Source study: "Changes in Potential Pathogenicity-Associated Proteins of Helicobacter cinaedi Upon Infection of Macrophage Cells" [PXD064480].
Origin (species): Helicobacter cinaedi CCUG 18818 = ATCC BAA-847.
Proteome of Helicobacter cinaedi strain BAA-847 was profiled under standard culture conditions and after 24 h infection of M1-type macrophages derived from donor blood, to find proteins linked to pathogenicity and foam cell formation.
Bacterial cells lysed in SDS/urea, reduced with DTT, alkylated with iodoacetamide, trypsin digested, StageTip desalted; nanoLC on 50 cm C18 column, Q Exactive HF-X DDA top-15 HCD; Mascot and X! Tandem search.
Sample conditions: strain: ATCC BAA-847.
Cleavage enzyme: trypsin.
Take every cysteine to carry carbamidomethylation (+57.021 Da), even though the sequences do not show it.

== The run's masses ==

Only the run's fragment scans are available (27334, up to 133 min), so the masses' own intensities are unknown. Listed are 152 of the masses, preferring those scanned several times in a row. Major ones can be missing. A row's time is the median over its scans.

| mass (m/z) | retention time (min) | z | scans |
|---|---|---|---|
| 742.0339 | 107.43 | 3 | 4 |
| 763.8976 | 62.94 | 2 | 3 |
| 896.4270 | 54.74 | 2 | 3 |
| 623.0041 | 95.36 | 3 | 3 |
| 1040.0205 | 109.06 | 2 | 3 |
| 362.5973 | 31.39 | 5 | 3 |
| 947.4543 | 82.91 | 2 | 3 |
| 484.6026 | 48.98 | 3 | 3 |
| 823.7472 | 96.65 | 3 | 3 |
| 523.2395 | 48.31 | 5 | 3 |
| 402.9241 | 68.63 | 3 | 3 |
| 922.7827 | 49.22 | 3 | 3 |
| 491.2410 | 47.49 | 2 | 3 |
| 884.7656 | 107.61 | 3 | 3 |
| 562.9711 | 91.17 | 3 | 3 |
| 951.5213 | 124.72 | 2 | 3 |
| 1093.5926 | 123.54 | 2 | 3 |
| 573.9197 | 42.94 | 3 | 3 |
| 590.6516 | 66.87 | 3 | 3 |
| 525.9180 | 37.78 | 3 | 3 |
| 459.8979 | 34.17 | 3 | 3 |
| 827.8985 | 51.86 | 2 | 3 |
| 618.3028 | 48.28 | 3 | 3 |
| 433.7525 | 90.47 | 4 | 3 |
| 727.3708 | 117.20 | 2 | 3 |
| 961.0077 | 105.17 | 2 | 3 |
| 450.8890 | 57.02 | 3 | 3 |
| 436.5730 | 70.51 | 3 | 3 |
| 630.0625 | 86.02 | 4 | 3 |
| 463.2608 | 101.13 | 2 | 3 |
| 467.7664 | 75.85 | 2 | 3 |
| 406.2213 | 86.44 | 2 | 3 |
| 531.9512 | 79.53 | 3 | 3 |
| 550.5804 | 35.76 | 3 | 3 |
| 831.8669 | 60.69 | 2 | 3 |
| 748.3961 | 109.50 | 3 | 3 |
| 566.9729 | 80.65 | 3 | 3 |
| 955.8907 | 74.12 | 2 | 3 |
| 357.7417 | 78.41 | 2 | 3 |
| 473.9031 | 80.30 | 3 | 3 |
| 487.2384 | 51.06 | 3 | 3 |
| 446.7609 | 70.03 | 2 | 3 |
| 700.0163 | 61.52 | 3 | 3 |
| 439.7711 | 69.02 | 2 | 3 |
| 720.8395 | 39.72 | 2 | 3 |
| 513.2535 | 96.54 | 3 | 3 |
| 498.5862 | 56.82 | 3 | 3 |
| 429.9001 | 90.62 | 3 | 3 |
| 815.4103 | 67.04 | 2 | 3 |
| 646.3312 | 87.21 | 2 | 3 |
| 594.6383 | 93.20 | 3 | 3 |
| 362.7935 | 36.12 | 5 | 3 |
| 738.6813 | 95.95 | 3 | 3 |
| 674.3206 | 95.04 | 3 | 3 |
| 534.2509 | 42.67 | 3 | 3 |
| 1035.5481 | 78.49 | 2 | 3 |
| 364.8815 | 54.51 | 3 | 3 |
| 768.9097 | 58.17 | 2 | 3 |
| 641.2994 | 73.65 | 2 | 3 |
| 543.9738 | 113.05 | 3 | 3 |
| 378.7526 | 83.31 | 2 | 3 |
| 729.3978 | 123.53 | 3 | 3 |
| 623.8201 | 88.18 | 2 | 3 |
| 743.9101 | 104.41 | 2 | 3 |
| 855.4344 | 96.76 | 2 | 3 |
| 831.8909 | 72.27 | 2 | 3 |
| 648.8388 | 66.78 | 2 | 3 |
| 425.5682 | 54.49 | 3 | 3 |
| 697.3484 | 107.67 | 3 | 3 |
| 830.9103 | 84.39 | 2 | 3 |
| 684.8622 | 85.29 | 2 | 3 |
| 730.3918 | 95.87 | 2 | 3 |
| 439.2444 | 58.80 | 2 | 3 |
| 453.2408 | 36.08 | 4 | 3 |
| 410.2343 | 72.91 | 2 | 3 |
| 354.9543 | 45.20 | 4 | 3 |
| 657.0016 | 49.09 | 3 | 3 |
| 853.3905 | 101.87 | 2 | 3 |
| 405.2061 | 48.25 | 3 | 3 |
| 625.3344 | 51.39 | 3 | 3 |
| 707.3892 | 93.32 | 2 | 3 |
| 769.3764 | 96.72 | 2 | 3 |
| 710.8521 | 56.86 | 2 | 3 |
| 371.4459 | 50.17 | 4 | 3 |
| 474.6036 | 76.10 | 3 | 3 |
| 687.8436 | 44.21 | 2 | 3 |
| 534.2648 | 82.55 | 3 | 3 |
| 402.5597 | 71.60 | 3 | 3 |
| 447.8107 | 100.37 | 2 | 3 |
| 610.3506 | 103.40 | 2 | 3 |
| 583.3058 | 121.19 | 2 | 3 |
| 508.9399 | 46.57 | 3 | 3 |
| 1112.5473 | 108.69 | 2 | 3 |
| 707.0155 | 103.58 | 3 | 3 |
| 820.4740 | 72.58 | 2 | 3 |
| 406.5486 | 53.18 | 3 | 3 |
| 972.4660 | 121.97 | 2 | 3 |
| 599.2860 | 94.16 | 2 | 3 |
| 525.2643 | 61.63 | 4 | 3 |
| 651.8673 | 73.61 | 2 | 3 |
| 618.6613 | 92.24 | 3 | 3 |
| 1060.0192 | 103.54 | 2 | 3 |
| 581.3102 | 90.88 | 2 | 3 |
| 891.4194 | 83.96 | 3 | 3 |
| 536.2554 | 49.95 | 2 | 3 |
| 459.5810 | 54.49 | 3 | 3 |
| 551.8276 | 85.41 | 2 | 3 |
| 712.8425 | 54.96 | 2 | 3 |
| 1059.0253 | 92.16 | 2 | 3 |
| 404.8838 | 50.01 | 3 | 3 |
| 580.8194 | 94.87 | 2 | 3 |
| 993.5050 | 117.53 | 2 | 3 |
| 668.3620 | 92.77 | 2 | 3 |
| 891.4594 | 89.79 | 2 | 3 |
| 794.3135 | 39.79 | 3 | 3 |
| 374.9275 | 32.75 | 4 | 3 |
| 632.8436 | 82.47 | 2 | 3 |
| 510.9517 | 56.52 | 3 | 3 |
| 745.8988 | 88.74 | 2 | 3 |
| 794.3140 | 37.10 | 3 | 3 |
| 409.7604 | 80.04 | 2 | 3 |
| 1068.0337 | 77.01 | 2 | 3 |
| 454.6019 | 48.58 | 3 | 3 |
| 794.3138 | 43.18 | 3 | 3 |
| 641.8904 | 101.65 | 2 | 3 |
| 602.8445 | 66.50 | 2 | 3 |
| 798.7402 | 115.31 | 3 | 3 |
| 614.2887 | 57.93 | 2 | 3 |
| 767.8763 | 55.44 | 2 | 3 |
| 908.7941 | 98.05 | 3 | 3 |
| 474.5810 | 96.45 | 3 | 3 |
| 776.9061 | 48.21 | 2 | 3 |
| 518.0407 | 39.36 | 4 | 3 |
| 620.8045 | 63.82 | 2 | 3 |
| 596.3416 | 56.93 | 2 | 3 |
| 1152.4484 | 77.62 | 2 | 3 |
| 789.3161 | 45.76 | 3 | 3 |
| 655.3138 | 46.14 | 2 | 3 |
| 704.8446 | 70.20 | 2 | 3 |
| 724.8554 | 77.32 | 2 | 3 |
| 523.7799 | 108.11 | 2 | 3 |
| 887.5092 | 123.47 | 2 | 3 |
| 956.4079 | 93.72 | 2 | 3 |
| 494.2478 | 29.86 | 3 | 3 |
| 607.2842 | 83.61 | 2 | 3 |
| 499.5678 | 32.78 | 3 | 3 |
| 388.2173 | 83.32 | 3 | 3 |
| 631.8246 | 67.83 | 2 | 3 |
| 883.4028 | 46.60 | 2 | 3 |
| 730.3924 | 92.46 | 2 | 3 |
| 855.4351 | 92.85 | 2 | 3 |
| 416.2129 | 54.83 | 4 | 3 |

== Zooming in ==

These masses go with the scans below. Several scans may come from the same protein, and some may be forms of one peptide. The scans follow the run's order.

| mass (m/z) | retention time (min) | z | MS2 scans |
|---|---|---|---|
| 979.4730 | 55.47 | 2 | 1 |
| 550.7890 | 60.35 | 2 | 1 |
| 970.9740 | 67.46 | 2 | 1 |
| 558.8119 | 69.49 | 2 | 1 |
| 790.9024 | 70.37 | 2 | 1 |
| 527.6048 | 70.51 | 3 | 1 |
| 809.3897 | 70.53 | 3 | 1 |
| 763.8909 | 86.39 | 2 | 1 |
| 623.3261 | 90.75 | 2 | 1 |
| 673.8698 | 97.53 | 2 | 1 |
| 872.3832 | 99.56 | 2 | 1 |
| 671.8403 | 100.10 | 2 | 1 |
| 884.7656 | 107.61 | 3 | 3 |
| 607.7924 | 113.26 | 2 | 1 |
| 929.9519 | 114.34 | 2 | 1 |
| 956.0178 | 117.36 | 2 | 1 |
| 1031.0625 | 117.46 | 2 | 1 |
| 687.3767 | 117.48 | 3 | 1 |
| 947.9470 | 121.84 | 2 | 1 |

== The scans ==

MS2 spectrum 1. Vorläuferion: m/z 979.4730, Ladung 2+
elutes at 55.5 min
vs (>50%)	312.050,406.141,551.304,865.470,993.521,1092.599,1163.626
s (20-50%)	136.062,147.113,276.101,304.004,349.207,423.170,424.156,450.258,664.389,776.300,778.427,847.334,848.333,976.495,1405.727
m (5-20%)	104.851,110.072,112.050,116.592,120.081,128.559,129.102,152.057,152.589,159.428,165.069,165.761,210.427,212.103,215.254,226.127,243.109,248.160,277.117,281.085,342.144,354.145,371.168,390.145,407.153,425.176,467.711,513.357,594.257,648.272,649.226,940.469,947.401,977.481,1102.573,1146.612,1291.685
Peptide candidates:
1. EFM(ox)QNQAVQSNITTTTK at M+1 (almost certain)
Source protein: Restriction endonuclease EcoP15I (HCBAA847_1429, A0AAI8MNR3)
Explained peaks: 406.141 b3-H2O, 551.304 y5, 993.521 y9, 1163.626 y11, 1092.599 y10, 865.470 y8, 450.258 y4, 976.495 y9-NH3, 423.170 internal-FM(ox)Q, 349.207 y3, 276.101 internal-M(ox)Q, 1405.727 y13, 848.333 b7-NH3, 778.427 y7, 776.300 b6-H2O, 664.389 y6, 424.156 b3, 147.113 y1, 847.334 b7-H2O, 248.160 y2, 243.109 internal-QN, 1291.685 y12, 649.226 b5-NH3, 390.145 internal-M(ox)QN, 947.401 b8-NH3, 129.102 y1-H2O, 371.168 internal-QNQ, 1146.612 y11-NH3, 277.117 b2, 120.081 imm F

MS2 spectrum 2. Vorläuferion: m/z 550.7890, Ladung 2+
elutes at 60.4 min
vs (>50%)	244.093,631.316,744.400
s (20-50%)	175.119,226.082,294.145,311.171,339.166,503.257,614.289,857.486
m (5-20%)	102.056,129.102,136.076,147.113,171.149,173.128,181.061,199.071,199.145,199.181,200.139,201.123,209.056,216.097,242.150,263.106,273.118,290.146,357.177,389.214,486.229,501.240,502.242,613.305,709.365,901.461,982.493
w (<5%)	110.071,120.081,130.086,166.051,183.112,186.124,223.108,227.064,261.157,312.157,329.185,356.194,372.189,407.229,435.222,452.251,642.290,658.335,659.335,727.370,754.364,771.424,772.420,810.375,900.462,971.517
Peptide candidates:
1. ENILQNVDR (almost certain)
Source protein: Restriction endonuclease EcoP15I (HCBAA847_1429, A0AAI8MNR3)
Explained peaks: 744.400 y6, 631.316 y5, 244.093 b2, 175.119 y1, 503.257 y4, 226.082 b2-H2O, 614.289 y5-NH3, 857.486 y7, 339.166 b3-H2O, 357.177 b3, 613.305 y5-H2O, 290.146 y2, 389.214 y3, 486.229 y4-NH3, 102.056 a1, 273.118 y2-NH3, 216.097 a2, 242.150 internal-LQ, 227.064 b2-NH3, 329.185 a3, 727.370 y6-NH3, 356.194 internal-LQN, 452.251 b4-H2O, 372.189 y3-NH3

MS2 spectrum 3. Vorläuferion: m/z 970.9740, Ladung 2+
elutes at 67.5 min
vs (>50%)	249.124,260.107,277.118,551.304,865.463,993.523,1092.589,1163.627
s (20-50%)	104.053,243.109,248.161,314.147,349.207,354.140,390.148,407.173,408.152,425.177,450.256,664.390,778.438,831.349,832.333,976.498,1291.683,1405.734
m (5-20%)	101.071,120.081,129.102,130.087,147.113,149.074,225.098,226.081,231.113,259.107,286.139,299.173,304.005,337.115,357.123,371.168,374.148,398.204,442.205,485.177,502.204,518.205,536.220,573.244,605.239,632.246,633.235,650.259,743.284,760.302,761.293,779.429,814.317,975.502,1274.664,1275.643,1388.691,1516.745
Peptide candidates:
1. EFMQNQAVQSNITTTTK (almost certain)
Source protein: Restriction endonuclease EcoP15I (HCBAA847_1429, A0AAI8MNR3)
Explained peaks: 1092.589 y10, 993.523 y9, 551.304 y5, 1163.627 y11, 865.463 y8, 277.118 b2, 249.124 a2, 260.107 internal-MQ, 976.498 y9-NH3, 390.148 b3-H2O, 450.256 y4, 243.109 internal-QN, 104.053 imm M, 349.207 y3, 1405.734 y13, 248.161 y2, 1291.683 y12, 778.438 y7, 664.390 y6, 314.147 internal-NQA, 407.173 internal-FMQ, 832.333 b7-NH3, 831.349 b7-H2O, 761.293 b6-NH3, 760.302 b6-H2O, 633.235 b5-NH3, 1274.664 y12-NH3, 374.148 internal-MQN, 975.502 y9-H2O, 632.246 b5-H2O, 259.107 b2-H2O, 101.071 imm Q, 147.113 y1, 518.205 b4-H2O, 129.102 y1-H2O, 650.259 b5, 120.081 imm F, 1388.691 y13-NH3, 371.168 internal-QNQ, 299.173 internal-QAV, 536.220 b4, 442.205 internal-QNQA, 130.087 y1-NH3, 1516.745 y14-NH3

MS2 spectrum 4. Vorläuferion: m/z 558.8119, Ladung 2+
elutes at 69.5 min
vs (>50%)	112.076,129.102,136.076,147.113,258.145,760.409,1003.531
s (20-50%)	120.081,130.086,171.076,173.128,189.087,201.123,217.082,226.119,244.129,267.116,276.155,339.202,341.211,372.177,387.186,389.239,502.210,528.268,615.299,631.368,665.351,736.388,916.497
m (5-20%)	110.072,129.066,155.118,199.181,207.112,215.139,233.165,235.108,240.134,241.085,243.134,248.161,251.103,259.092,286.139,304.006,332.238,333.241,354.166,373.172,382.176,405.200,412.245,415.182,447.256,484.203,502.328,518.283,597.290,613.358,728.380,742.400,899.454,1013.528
Peptide candidates: no peptide assigned
A peptide near this m/z would explain some peaks: TDYAFIEEK (2+, m/z 558.27): 147.113 y1, 217.082 b2, 276.155 y2, 405.200 y3, 518.283 y4, 665.351 y5, 736.388 y6, 899.454 y7

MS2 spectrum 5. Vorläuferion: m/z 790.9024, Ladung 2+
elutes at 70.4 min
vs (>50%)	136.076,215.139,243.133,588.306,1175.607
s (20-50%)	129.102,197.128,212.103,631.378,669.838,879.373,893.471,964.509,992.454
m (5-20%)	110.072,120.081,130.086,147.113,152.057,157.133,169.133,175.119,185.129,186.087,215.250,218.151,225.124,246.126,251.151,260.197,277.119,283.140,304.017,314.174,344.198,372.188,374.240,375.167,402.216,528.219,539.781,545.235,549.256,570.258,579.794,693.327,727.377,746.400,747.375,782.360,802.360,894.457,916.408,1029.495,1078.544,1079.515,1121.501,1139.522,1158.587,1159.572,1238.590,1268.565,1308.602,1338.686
Peptide candidates:
1. ELYPNAFDKENLK (almost certain)
Source protein: Restriction endonuclease EcoP15I (HCBAA847_1429, A0AAI8MNR3)
Explained peaks: 136.076 imm Y, 1175.607 y10, 588.306 y10++, 215.139 a2, 243.133 b2, 129.102 y1-H2O, 212.103 internal-PN, 964.509 y8, 631.378 y5, 669.838 y11++, 893.471 y7, 283.140 internal-PNA, 1078.544 y9, 147.113 y1, 746.400 y6, 579.794 y10-NH3++, 130.086 y1-NH3, 225.124 b2-H2O, 1158.587 y10-NH3, 372.188 internal-KEN, 374.240 y3, 545.235 internal-PNAFD, 539.781 y9++, 260.197 y2, 375.167 internal-YPN, 120.081 imm F, 186.087 internal-NA

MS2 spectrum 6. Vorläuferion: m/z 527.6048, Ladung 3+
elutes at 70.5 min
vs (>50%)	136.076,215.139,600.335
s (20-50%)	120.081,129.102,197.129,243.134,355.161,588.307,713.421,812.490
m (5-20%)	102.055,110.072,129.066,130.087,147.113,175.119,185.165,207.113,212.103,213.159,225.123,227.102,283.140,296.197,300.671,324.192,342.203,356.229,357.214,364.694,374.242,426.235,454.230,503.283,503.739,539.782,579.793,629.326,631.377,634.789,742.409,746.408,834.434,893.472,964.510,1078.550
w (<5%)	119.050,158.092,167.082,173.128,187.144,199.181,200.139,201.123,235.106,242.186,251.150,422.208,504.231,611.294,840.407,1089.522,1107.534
The same neutral mass as scan 5, in a different charge state and at about the same time. Recurring here: that scan's y3, y5, y6, y7, y8, y9, y9++ and y10++.
Peptide candidates:
1. ELYPNAFDKENLK (almost certain)
Source protein: Restriction endonuclease EcoP15I (HCBAA847_1429, A0AAI8MNR3)
Explained peaks: 136.076 imm Y, 215.139 a2, 129.102 y1-H2O, 588.307 y10++, 120.081 imm F, 243.134 b2, 212.103 internal-PN, 147.113 y1, 964.510 y8, 893.472 y7, 130.087 y1-NH3, 374.242 y3, 746.408 y6, 283.140 internal-PNA, 503.283 y4, 1078.550 y9, 357.214 y3-NH3, 225.123 b2-H2O, 539.782 y9++, 631.377 y5, 102.055 a1, 356.229 y3-H2O, 579.793 y10-NH3++, 242.186 y2-H2O
Likely co-fragmented peptide: EIVLPEQVK (2+, m/z 527.81): 342.203 b3, 600.335 y5, 713.421 y6, 812.490 y7

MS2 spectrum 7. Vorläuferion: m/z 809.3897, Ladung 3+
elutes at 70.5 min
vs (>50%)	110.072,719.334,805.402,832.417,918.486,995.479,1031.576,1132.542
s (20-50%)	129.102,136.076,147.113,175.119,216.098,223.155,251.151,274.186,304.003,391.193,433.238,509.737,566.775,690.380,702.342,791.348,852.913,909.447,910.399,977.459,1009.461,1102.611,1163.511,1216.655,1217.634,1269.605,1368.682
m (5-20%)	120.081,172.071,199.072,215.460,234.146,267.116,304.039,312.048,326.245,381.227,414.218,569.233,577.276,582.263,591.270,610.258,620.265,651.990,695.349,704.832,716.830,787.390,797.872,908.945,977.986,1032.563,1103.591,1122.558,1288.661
Peptide candidates:
1. VGNDSHLGTHYLHYIVNDSER (almost certain)
Source protein: Restriction endonuclease EcoP15I (HCBAA847_1429, A0AAI8MNR3)
Explained peaks: 995.479 y8, 832.417 y7, 110.072 imm H, 1132.542 y9, 719.334 y6, 129.102 a2, 391.193 y3, 175.119 y1, 136.076 imm Y, 977.459 y8-H2O, 566.775 y9++, 509.737 b10++, 1163.511 b11-H2O, 797.872 b14++, 591.270 b11++, 620.265 y5, 577.276 internal-YLHY, 610.258 b6, 582.263 b11-H2O++, 908.945 y15++

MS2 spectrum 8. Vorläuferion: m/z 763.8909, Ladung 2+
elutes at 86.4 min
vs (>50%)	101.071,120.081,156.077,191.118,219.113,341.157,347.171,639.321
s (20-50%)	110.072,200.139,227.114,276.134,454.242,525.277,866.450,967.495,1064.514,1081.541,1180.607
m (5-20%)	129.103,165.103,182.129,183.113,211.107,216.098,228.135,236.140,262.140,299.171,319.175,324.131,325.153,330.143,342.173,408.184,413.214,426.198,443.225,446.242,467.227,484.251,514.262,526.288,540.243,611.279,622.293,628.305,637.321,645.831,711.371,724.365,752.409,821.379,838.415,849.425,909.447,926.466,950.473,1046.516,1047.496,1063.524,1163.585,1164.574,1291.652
Peptide candidates: no peptide assigned

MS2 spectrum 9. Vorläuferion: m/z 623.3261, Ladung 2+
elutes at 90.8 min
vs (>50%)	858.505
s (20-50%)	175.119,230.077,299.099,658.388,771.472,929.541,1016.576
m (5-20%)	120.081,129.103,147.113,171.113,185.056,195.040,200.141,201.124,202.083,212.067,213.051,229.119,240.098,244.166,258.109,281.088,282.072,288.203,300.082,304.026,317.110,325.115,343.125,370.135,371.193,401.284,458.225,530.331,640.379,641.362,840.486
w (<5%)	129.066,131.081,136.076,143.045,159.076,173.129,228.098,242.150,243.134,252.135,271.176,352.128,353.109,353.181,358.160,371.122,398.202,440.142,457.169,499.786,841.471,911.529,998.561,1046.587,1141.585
Peptide candidates:
1. DNSASLQEILR (almost certain)
Source protein: Restriction endonuclease EcoP15I (HCBAA847_1429, A0AAI8MNR3)
Explained peaks: 858.505 y7, 658.388 y5, 929.541 y8, 299.099 b3-H2O, 1016.576 y9, 771.472 y6, 230.077 b2, 175.119 y1, 530.331 y4, 401.284 y3, 288.203 y2, 317.110 b3, 212.067 b2-H2O, 213.051 b2-NH3, 202.083 a2, 240.098 internal-QE-H2O, 258.109 internal-QE, 641.362 y5-NH3, 370.135 b4-H2O, 201.124 internal-SL, 371.193 internal-LQE, 640.379 y5-H2O, 458.225 internal-SLQE, 840.486 y7-H2O, 300.082 b3-NH3, 159.076 internal-SA, 841.471 y7-NH3, 457.169 b5-H2O, 499.786 y9-H2O++, 131.081 internal-SA-CO, 173.129 internal-SL-CO, 998.561 y9-H2O, 242.150 internal-LQ, 911.529 y8-H2O, 271.176 y2-NH3, 353.181 internal-LQE-H2O, 371.122 b4-NH3, 243.134 internal-EI

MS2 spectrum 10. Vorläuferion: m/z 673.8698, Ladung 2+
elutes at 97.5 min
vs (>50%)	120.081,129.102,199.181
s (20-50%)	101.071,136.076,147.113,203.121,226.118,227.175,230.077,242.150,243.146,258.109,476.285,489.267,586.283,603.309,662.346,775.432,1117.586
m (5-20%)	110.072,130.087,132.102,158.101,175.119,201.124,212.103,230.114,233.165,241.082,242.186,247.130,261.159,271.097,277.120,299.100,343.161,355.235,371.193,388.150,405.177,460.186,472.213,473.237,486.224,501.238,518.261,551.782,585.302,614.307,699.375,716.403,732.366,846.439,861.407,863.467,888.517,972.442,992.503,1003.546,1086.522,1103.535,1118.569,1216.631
Peptide candidates:
1. ILQEFLNKNDI (almost certain)
Source protein: Restriction endonuclease EcoP15I (HCBAA847_1429, A0AAI8MNR3)
Explained peaks: 199.181 a2, 120.081 imm F, 603.309 y5, 227.175 b2, 101.071 imm Q, 489.267 y4, 586.283 y5-NH3, 716.403 y6, 405.177 internal-QEF, 355.235 b3, 863.467 y7, 846.439 y7-NH3, 585.302 y5-H2O, 1103.535 y9-NH3, 992.503 y8, 472.213 internal-NKND, 551.782 y9-H2O++, 371.193 internal-LQE, 699.375 y6-NH3, 132.102 y1, 518.261 internal-LQEF, 343.161 y3-H2O, 1216.631 y10-NH3, 247.130 y2

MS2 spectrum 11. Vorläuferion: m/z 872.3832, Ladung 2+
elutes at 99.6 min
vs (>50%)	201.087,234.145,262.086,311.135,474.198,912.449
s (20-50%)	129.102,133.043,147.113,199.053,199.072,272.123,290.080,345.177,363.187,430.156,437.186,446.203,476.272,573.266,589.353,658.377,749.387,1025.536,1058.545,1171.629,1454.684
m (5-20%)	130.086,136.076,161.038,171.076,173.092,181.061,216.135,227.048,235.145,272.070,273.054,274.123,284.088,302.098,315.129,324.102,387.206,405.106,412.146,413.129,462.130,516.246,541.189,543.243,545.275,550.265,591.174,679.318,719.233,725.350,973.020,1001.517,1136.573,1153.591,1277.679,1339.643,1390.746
Peptide candidates:
1. CEN(deam)GEQIYCIIESK (almost certain)
Source protein: Restriction endonuclease EcoP15I (HCBAA847_1429, A0AAI8MNR3)
Explained peaks: 262.086 a2, 912.449 y7, 234.145 y2, 290.080 b2, 476.272 y4, 345.177 y3-H2O, 749.387 y6, 363.187 y3, 133.043 a1, 1025.536 y8, 437.186 internal-IYC, 129.102 y1-H2O, 147.113 y1, 430.156 internal-N(deam)GEQ, 1454.684 y12, 589.353 y5, 1153.591 y9, 302.098 internal-EN(deam)G, 136.076 imm Y, 324.102 internal-YC, 272.070 b2-H2O, 130.086 y1-NH3, 1136.573 y9-NH3, 216.135 y2-H2O, 284.088 internal-EN(deam)G-H2O, 405.106 b3, 516.246 internal-CIIE, 462.130 b4, 591.174 b5, 274.123 internal-CI, 1339.643 y11, 719.233 b6, 387.206 internal-CII, 315.129 internal-GEQ, 550.265 internal-IYCI

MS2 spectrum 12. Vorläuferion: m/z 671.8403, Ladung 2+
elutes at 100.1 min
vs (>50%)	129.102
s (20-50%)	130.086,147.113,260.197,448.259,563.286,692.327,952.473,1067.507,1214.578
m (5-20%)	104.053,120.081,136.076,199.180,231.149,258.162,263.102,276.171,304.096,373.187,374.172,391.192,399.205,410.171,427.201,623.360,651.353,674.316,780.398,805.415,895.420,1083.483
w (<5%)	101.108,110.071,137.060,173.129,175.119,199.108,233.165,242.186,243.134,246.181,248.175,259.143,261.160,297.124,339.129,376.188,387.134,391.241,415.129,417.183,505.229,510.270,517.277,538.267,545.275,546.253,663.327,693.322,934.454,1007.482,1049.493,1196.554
Peptide candidates:
1. KFDFLEN(deam)GMLK (almost certain)
Source protein: Restriction endonuclease EcoP15I (HCBAA847_1429, A0AAI8MNR3)
Explained peaks: 129.102 y1-H2O, 448.259 y4, 563.286 y5, 1067.507 y9, 147.113 y1, 952.473 y8, 1214.578 y10, 130.086 y1-NH3, 692.327 y6, 260.197 y2, 120.081 imm F, 805.415 y7, 1083.483 b9, 674.316 y6-H2O, 263.102 internal-FD, 276.171 b2, 304.096 internal-N(deam)GM, 374.172 b3-NH3, 410.171 internal-FDF, 258.162 b2-H2O, 895.420 b7, 623.360 a5, 780.398 b6, 373.187 b3-H2O, 104.053 imm M, 651.353 b5, 259.143 b2-NH3, 505.229 internal-DFLE, 510.270 a4, 391.241 y3, 663.327 prec-NH3++, 1049.493 y9-H2O, 242.186 y2-H2O, 417.183 internal-N(deam)GML, 248.175 a2, 538.267 b4, 101.108 a1, 376.188 internal-DFL, 243.134 internal-LE, 233.165 internal-FL-CO, 261.160 internal-FL

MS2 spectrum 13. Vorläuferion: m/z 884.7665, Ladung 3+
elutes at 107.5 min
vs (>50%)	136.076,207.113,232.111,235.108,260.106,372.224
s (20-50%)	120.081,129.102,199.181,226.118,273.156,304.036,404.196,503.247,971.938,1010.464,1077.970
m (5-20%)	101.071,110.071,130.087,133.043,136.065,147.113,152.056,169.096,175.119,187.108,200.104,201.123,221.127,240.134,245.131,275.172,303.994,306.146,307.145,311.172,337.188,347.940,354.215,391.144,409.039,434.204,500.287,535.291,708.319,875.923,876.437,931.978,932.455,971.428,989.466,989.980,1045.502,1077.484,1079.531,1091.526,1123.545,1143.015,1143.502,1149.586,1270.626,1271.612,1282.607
Peptide candidates: not identified

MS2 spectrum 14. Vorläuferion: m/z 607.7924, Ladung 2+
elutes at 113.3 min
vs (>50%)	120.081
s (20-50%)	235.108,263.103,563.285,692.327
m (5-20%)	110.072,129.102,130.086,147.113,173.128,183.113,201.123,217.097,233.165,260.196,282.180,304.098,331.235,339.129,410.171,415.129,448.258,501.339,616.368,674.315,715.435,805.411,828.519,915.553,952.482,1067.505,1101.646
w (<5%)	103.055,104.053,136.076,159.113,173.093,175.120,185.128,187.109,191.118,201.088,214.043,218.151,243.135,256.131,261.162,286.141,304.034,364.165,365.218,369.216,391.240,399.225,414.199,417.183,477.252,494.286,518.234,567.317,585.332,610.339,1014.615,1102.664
Relative to scan 12, this peptide measures about 128.10 Da lighter. Recurring here: that scan's y2, y3, y4, y5, y6, y7, y8 and y9. Shifted by that mass: that scan's b4 to 410.171 (b3 here).
Peptide candidates:
1. FDFLEN(deam)GMLK (almost certain)
Source protein: Restriction endonuclease EcoP15I (HCBAA847_1429, A0AAI8MNR3)
Explained peaks: 120.081 imm F, 263.103 b2, 563.285 y5, 692.327 y6, 235.108 a2, 448.258 y4, 805.411 y7, 952.482 y8, 674.315 y6-H2O, 233.165 internal-FL-CO, 147.113 y1, 129.102 y1-H2O, 260.196 y2, 1067.505 y9, 410.171 b3, 304.098 internal-N(deam)GM, 130.086 y1-NH3, 391.240 y3, 243.135 internal-LE, 417.183 internal-N(deam)GML, 261.162 internal-FL, 104.053 imm M

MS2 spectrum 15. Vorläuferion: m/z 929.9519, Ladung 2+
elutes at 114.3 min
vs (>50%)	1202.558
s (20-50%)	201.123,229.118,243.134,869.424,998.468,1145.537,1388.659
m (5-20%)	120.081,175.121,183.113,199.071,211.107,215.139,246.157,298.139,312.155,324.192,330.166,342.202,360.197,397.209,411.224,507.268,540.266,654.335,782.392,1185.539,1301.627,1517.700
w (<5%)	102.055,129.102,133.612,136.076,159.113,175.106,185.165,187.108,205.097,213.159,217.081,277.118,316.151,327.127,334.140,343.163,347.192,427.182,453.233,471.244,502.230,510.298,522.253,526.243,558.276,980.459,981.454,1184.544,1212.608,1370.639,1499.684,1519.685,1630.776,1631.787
Peptide candidates:
1. EVLESVGFESQFFNAR (almost certain)
Source protein: Restriction endonuclease EcoP15I (HCBAA847_1429, A0AAI8MNR3)
Explained peaks: 1202.558 y10, 229.118 b2, 869.424 y7, 201.123 a2, 1388.659 y12, 998.468 y8, 243.134 internal-LE, 1145.537 y9, 1301.627 y11, 312.155 internal-LES-H2O, 324.192 b3-H2O, 654.335 y5, 342.202 b3, 298.139 internal-ESV-H2O, 507.268 y4, 246.157 y2, 1517.700 y13, 360.197 y3, 330.166 internal-LES, 120.081 imm F, 175.121 y1, 540.266 b5-H2O, 782.392 y6, 211.107 b2-H2O, 215.139 internal-LE-CO, 1185.539 y10-NH3, 199.071 internal-ES-H2O, 471.244 b4, 213.159 internal-VL, 316.151 internal-ESV, 102.055 a1, 1184.544 y10-H2O, 453.233 b4-H2O, 980.459 y8-H2O, 1631.787 y14 iso1, 558.276 b5, 217.081 internal-ES, 277.118 internal-FE, 1630.776 y14, 159.113 internal-SV-CO, 185.165 internal-VL-CO, 205.097 internal-GF, 187.108 internal-SV, 1370.639 y12-H2O, 334.140 internal-GFE

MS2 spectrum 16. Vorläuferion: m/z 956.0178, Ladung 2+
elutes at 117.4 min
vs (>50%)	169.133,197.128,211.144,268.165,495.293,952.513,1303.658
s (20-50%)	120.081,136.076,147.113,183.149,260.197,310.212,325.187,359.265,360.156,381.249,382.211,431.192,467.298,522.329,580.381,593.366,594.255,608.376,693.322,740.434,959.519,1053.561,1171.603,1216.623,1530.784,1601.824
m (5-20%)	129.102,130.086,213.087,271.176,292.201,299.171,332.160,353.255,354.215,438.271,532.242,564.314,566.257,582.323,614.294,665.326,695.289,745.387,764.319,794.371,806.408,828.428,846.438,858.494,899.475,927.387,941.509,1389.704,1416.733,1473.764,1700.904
Peptide candidates:
1. IPVAGGISYTPDFAYVLK (almost certain)
Source protein: Restriction endonuclease EcoP15I (HCBAA847_1429, A0AAI8MNR3)
Explained peaks: 211.144 b2, 952.513 y8, 268.165 internal-PVA, 169.133 internal-PV-CO, 1303.658 y11, 495.293 b6, 197.128 internal-PV, 183.149 a2, 467.298 a6, 136.076 imm Y, 382.211 internal-PVAGG, 260.197 y2, 1053.561 y9, 740.434 y6, 522.329 y4, 1530.784 y14, 310.212 b3, 381.249 b4, 594.255 internal-PDFAY, 1601.824 y15, 693.322 internal-PDFAYV, 580.381 a7, 325.187 internal-PVAG, 120.081 imm F, 147.113 y1, 1216.623 y10, 431.192 internal-PDFA, 359.265 y3, 1171.603 b12, 608.376 b7, 959.519 b10, 360.156 internal-PDF, 593.366 y5, 129.102 y1-H2O, 299.171 internal-AGGI, 213.087 internal-PD, 353.255 a4, 1473.764 y13, 941.509 b10-H2O, 292.201 b3-H2O, 1700.904 y16, 130.086 y1-NH3, 1416.733 y12, 1389.704 b14, 899.475 y17++, 438.271 b5

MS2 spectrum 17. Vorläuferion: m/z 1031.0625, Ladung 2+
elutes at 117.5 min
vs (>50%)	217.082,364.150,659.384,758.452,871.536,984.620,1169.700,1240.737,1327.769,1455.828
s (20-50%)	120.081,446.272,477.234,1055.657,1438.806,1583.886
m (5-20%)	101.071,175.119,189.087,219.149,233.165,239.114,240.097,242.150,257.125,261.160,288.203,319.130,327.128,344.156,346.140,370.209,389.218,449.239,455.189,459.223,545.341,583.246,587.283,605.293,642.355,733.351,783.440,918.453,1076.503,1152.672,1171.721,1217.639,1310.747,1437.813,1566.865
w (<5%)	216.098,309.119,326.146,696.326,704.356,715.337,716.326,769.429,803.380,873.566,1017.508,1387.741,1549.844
Peptide candidates:
1. SEFLQQSANALLVNVGTLR at M+1 (almost certain)
Source protein: Restriction endonuclease EcoP15I (HCBAA847_1429, A0AAI8MNR3)
Explained peaks: 364.150 b3, 1327.769 y13, 659.384 y6, 871.536 y8, 217.082 b2, 758.452 y7, 1169.700 y11, 984.620 y9, 1455.828 y14, 1240.737 y12, 446.272 y4, 120.081 imm F, 1055.657 y10, 477.234 b4, 1583.886 y15, 1438.806 y14-NH3, 175.119 y1, 233.165 internal-FL-CO, 242.150 internal-LQ, 545.341 y5, 261.160 internal-FL, 257.125 internal-QQ, 1566.865 y15-NH3, 605.293 b5, 783.440 y15-H2O++, 389.218 internal-FLQ, 189.087 a2, 1076.503 b10, 449.239 a4, 346.140 b3-H2O, 642.355 y6-NH3, 344.156 internal-QQS, 1437.813 y14-H2O, 1310.747 y13-NH3, 459.223 b4-H2O, 370.209 internal-LQQ, 733.351 b6, 101.071 imm Q, 587.283 b5-H2O, 288.203 y2, 1152.672 y11-NH3, 216.098 internal-QS, 715.337 b6-H2O, 326.146 internal-QQS-H2O, 716.326 b6-NH3

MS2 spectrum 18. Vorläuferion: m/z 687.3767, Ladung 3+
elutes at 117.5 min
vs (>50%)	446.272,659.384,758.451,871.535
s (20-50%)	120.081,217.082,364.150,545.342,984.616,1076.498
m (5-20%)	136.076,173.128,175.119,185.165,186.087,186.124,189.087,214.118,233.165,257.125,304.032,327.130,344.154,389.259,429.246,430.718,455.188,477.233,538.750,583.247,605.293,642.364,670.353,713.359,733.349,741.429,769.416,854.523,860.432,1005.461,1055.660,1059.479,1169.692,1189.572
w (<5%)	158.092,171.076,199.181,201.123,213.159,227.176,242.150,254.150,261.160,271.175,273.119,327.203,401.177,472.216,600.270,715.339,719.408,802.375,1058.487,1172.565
Peptide candidates:
1. SEFLQQSANALLVNVGTLR (almost certain)
Source protein: Restriction endonuclease EcoP15I (HCBAA847_1429, A0AAI8MNR3)
Explained peaks: 758.451 y7, 659.384 y6, 871.535 y8, 446.272 y4, 217.082 b2, 364.150 b3, 1076.498 b10, 120.081 imm F, 545.342 y5, 984.616 y9, 175.119 y1, 189.087 a2, 185.165 internal-LV-CO, 477.233 b4, 214.118 internal-VN, 741.429 y7-NH3, 344.154 internal-QQS, 257.125 internal-QQ, 1005.461 b9, 1055.660 y10, 186.087 internal-AN, 233.165 internal-FL-CO, 733.349 b6, 1169.692 y11, 605.293 b5, 429.246 y4-NH3, 186.124 y3-H2O++, 1059.479 b10-NH3, 327.203 internal-LVN, 199.181 internal-LL-CO, 158.092 y1-NH3, 719.408 y14-H2O++, 242.150 internal-LQ, 227.176 internal-LL, 261.160 internal-FL, 802.375 b7-H2O, 213.159 internal-LV, 1058.487 b10-H2O, 273.119 internal-SAN, 1172.565 b11-NH3, 715.339 b6-H2O, 271.175 y2-NH3, 401.177 internal-QSAN

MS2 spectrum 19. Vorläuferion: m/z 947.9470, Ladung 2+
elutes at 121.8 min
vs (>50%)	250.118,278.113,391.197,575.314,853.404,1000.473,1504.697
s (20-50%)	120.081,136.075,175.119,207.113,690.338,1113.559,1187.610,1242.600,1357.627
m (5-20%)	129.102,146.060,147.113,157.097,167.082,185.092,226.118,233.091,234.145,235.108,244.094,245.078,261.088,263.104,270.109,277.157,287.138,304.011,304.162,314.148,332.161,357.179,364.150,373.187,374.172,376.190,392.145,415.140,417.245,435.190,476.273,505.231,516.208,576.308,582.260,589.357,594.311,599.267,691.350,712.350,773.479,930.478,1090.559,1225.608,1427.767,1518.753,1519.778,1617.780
Peptide candidates:
1. NYLFDELFYDSAIER (almost certain)
Source protein: Restriction endonuclease EcoP15I (HCBAA847_1429, A0AAI8MNR3)
Explained peaks: 250.118 a2, 1000.473 y8, 391.197 b3, 278.113 b2, 575.314 y5, 1504.697 y12, 853.404 y7, 1357.627 y11, 136.075 imm Y, 1113.559 y9, 120.081 imm F, 1242.600 y10, 690.338 y6, 175.119 y1, 1617.780 y13, 373.187 b3-H2O, 235.108 internal-FD-CO, 374.172 b3-NH3, 304.162 y2, 505.231 internal-LFDE, 392.145 internal-FDE, 245.078 internal-DE, 277.157 internal-YL, 261.088 b2-NH3, 263.104 internal-FD, 417.245 y3, 287.138 y2-NH3

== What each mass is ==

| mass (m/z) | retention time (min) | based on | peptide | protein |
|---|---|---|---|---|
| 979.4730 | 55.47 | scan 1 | EFM(ox)QNQAVQSNITTTTK at M+1 | Restriction endonuclease EcoP15I (A0AAI8MNR3) |
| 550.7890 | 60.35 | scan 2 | ENILQNVDR | Restriction endonuclease EcoP15I (A0AAI8MNR3) |
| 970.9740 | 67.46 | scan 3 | EFMQNQAVQSNITTTTK | Restriction endonuclease EcoP15I (A0AAI8MNR3) |
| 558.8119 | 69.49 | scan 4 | unassigned | - |
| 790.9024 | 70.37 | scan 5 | ELYPNAFDKENLK | Restriction endonuclease EcoP15I (A0AAI8MNR3) |
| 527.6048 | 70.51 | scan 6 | ELYPNAFDKENLK | Restriction endonuclease EcoP15I (A0AAI8MNR3) |
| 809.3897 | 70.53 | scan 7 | VGNDSHLGTHYLHYIVNDSER | Restriction endonuclease EcoP15I (A0AAI8MNR3) |
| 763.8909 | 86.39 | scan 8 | unassigned | - |
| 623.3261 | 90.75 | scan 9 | DNSASLQEILR | Restriction endonuclease EcoP15I (A0AAI8MNR3) |
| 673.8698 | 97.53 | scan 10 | ILQEFLNKNDI | Restriction endonuclease EcoP15I (A0AAI8MNR3) |
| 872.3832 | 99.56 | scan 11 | CEN(deam)GEQIYCIIESK | Restriction endonuclease EcoP15I (A0AAI8MNR3) |
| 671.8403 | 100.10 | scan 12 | KFDFLEN(deam)GMLK | Restriction endonuclease EcoP15I (A0AAI8MNR3) |
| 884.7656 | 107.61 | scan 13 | unassigned | - |
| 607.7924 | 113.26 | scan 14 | FDFLEN(deam)GMLK | Restriction endonuclease EcoP15I (A0AAI8MNR3) |
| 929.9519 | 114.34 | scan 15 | EVLESVGFESQFFNAR | Restriction endonuclease EcoP15I (A0AAI8MNR3) |
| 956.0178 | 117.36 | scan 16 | IPVAGGISYTPDFAYVLK | Restriction endonuclease EcoP15I (A0AAI8MNR3) |
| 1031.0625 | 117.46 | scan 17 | SEFLQQSANALLVNVGTLR at M+1 | Restriction endonuclease EcoP15I (A0AAI8MNR3) |
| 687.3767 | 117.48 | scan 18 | SEFLQQSANALLVNVGTLR | Restriction endonuclease EcoP15I (A0AAI8MNR3) |
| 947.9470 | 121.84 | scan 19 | NYLFDELFYDSAIER | Restriction endonuclease EcoP15I (A0AAI8MNR3) |

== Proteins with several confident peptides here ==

- Scans 1, 2, 3, 5, 6, 7, 9, 10, 11, 12, 14, 15, 16, 17, 18 and 19: 13 peptides of Restriction endonuclease EcoP15I (HCBAA847_1429, A0AAI8MNR3). These scans cover residues 557-577, 634-644, 647-659, 716-732, 738-748, 766-800, 869-892, 906-937 and 983-993 of its 993 residues.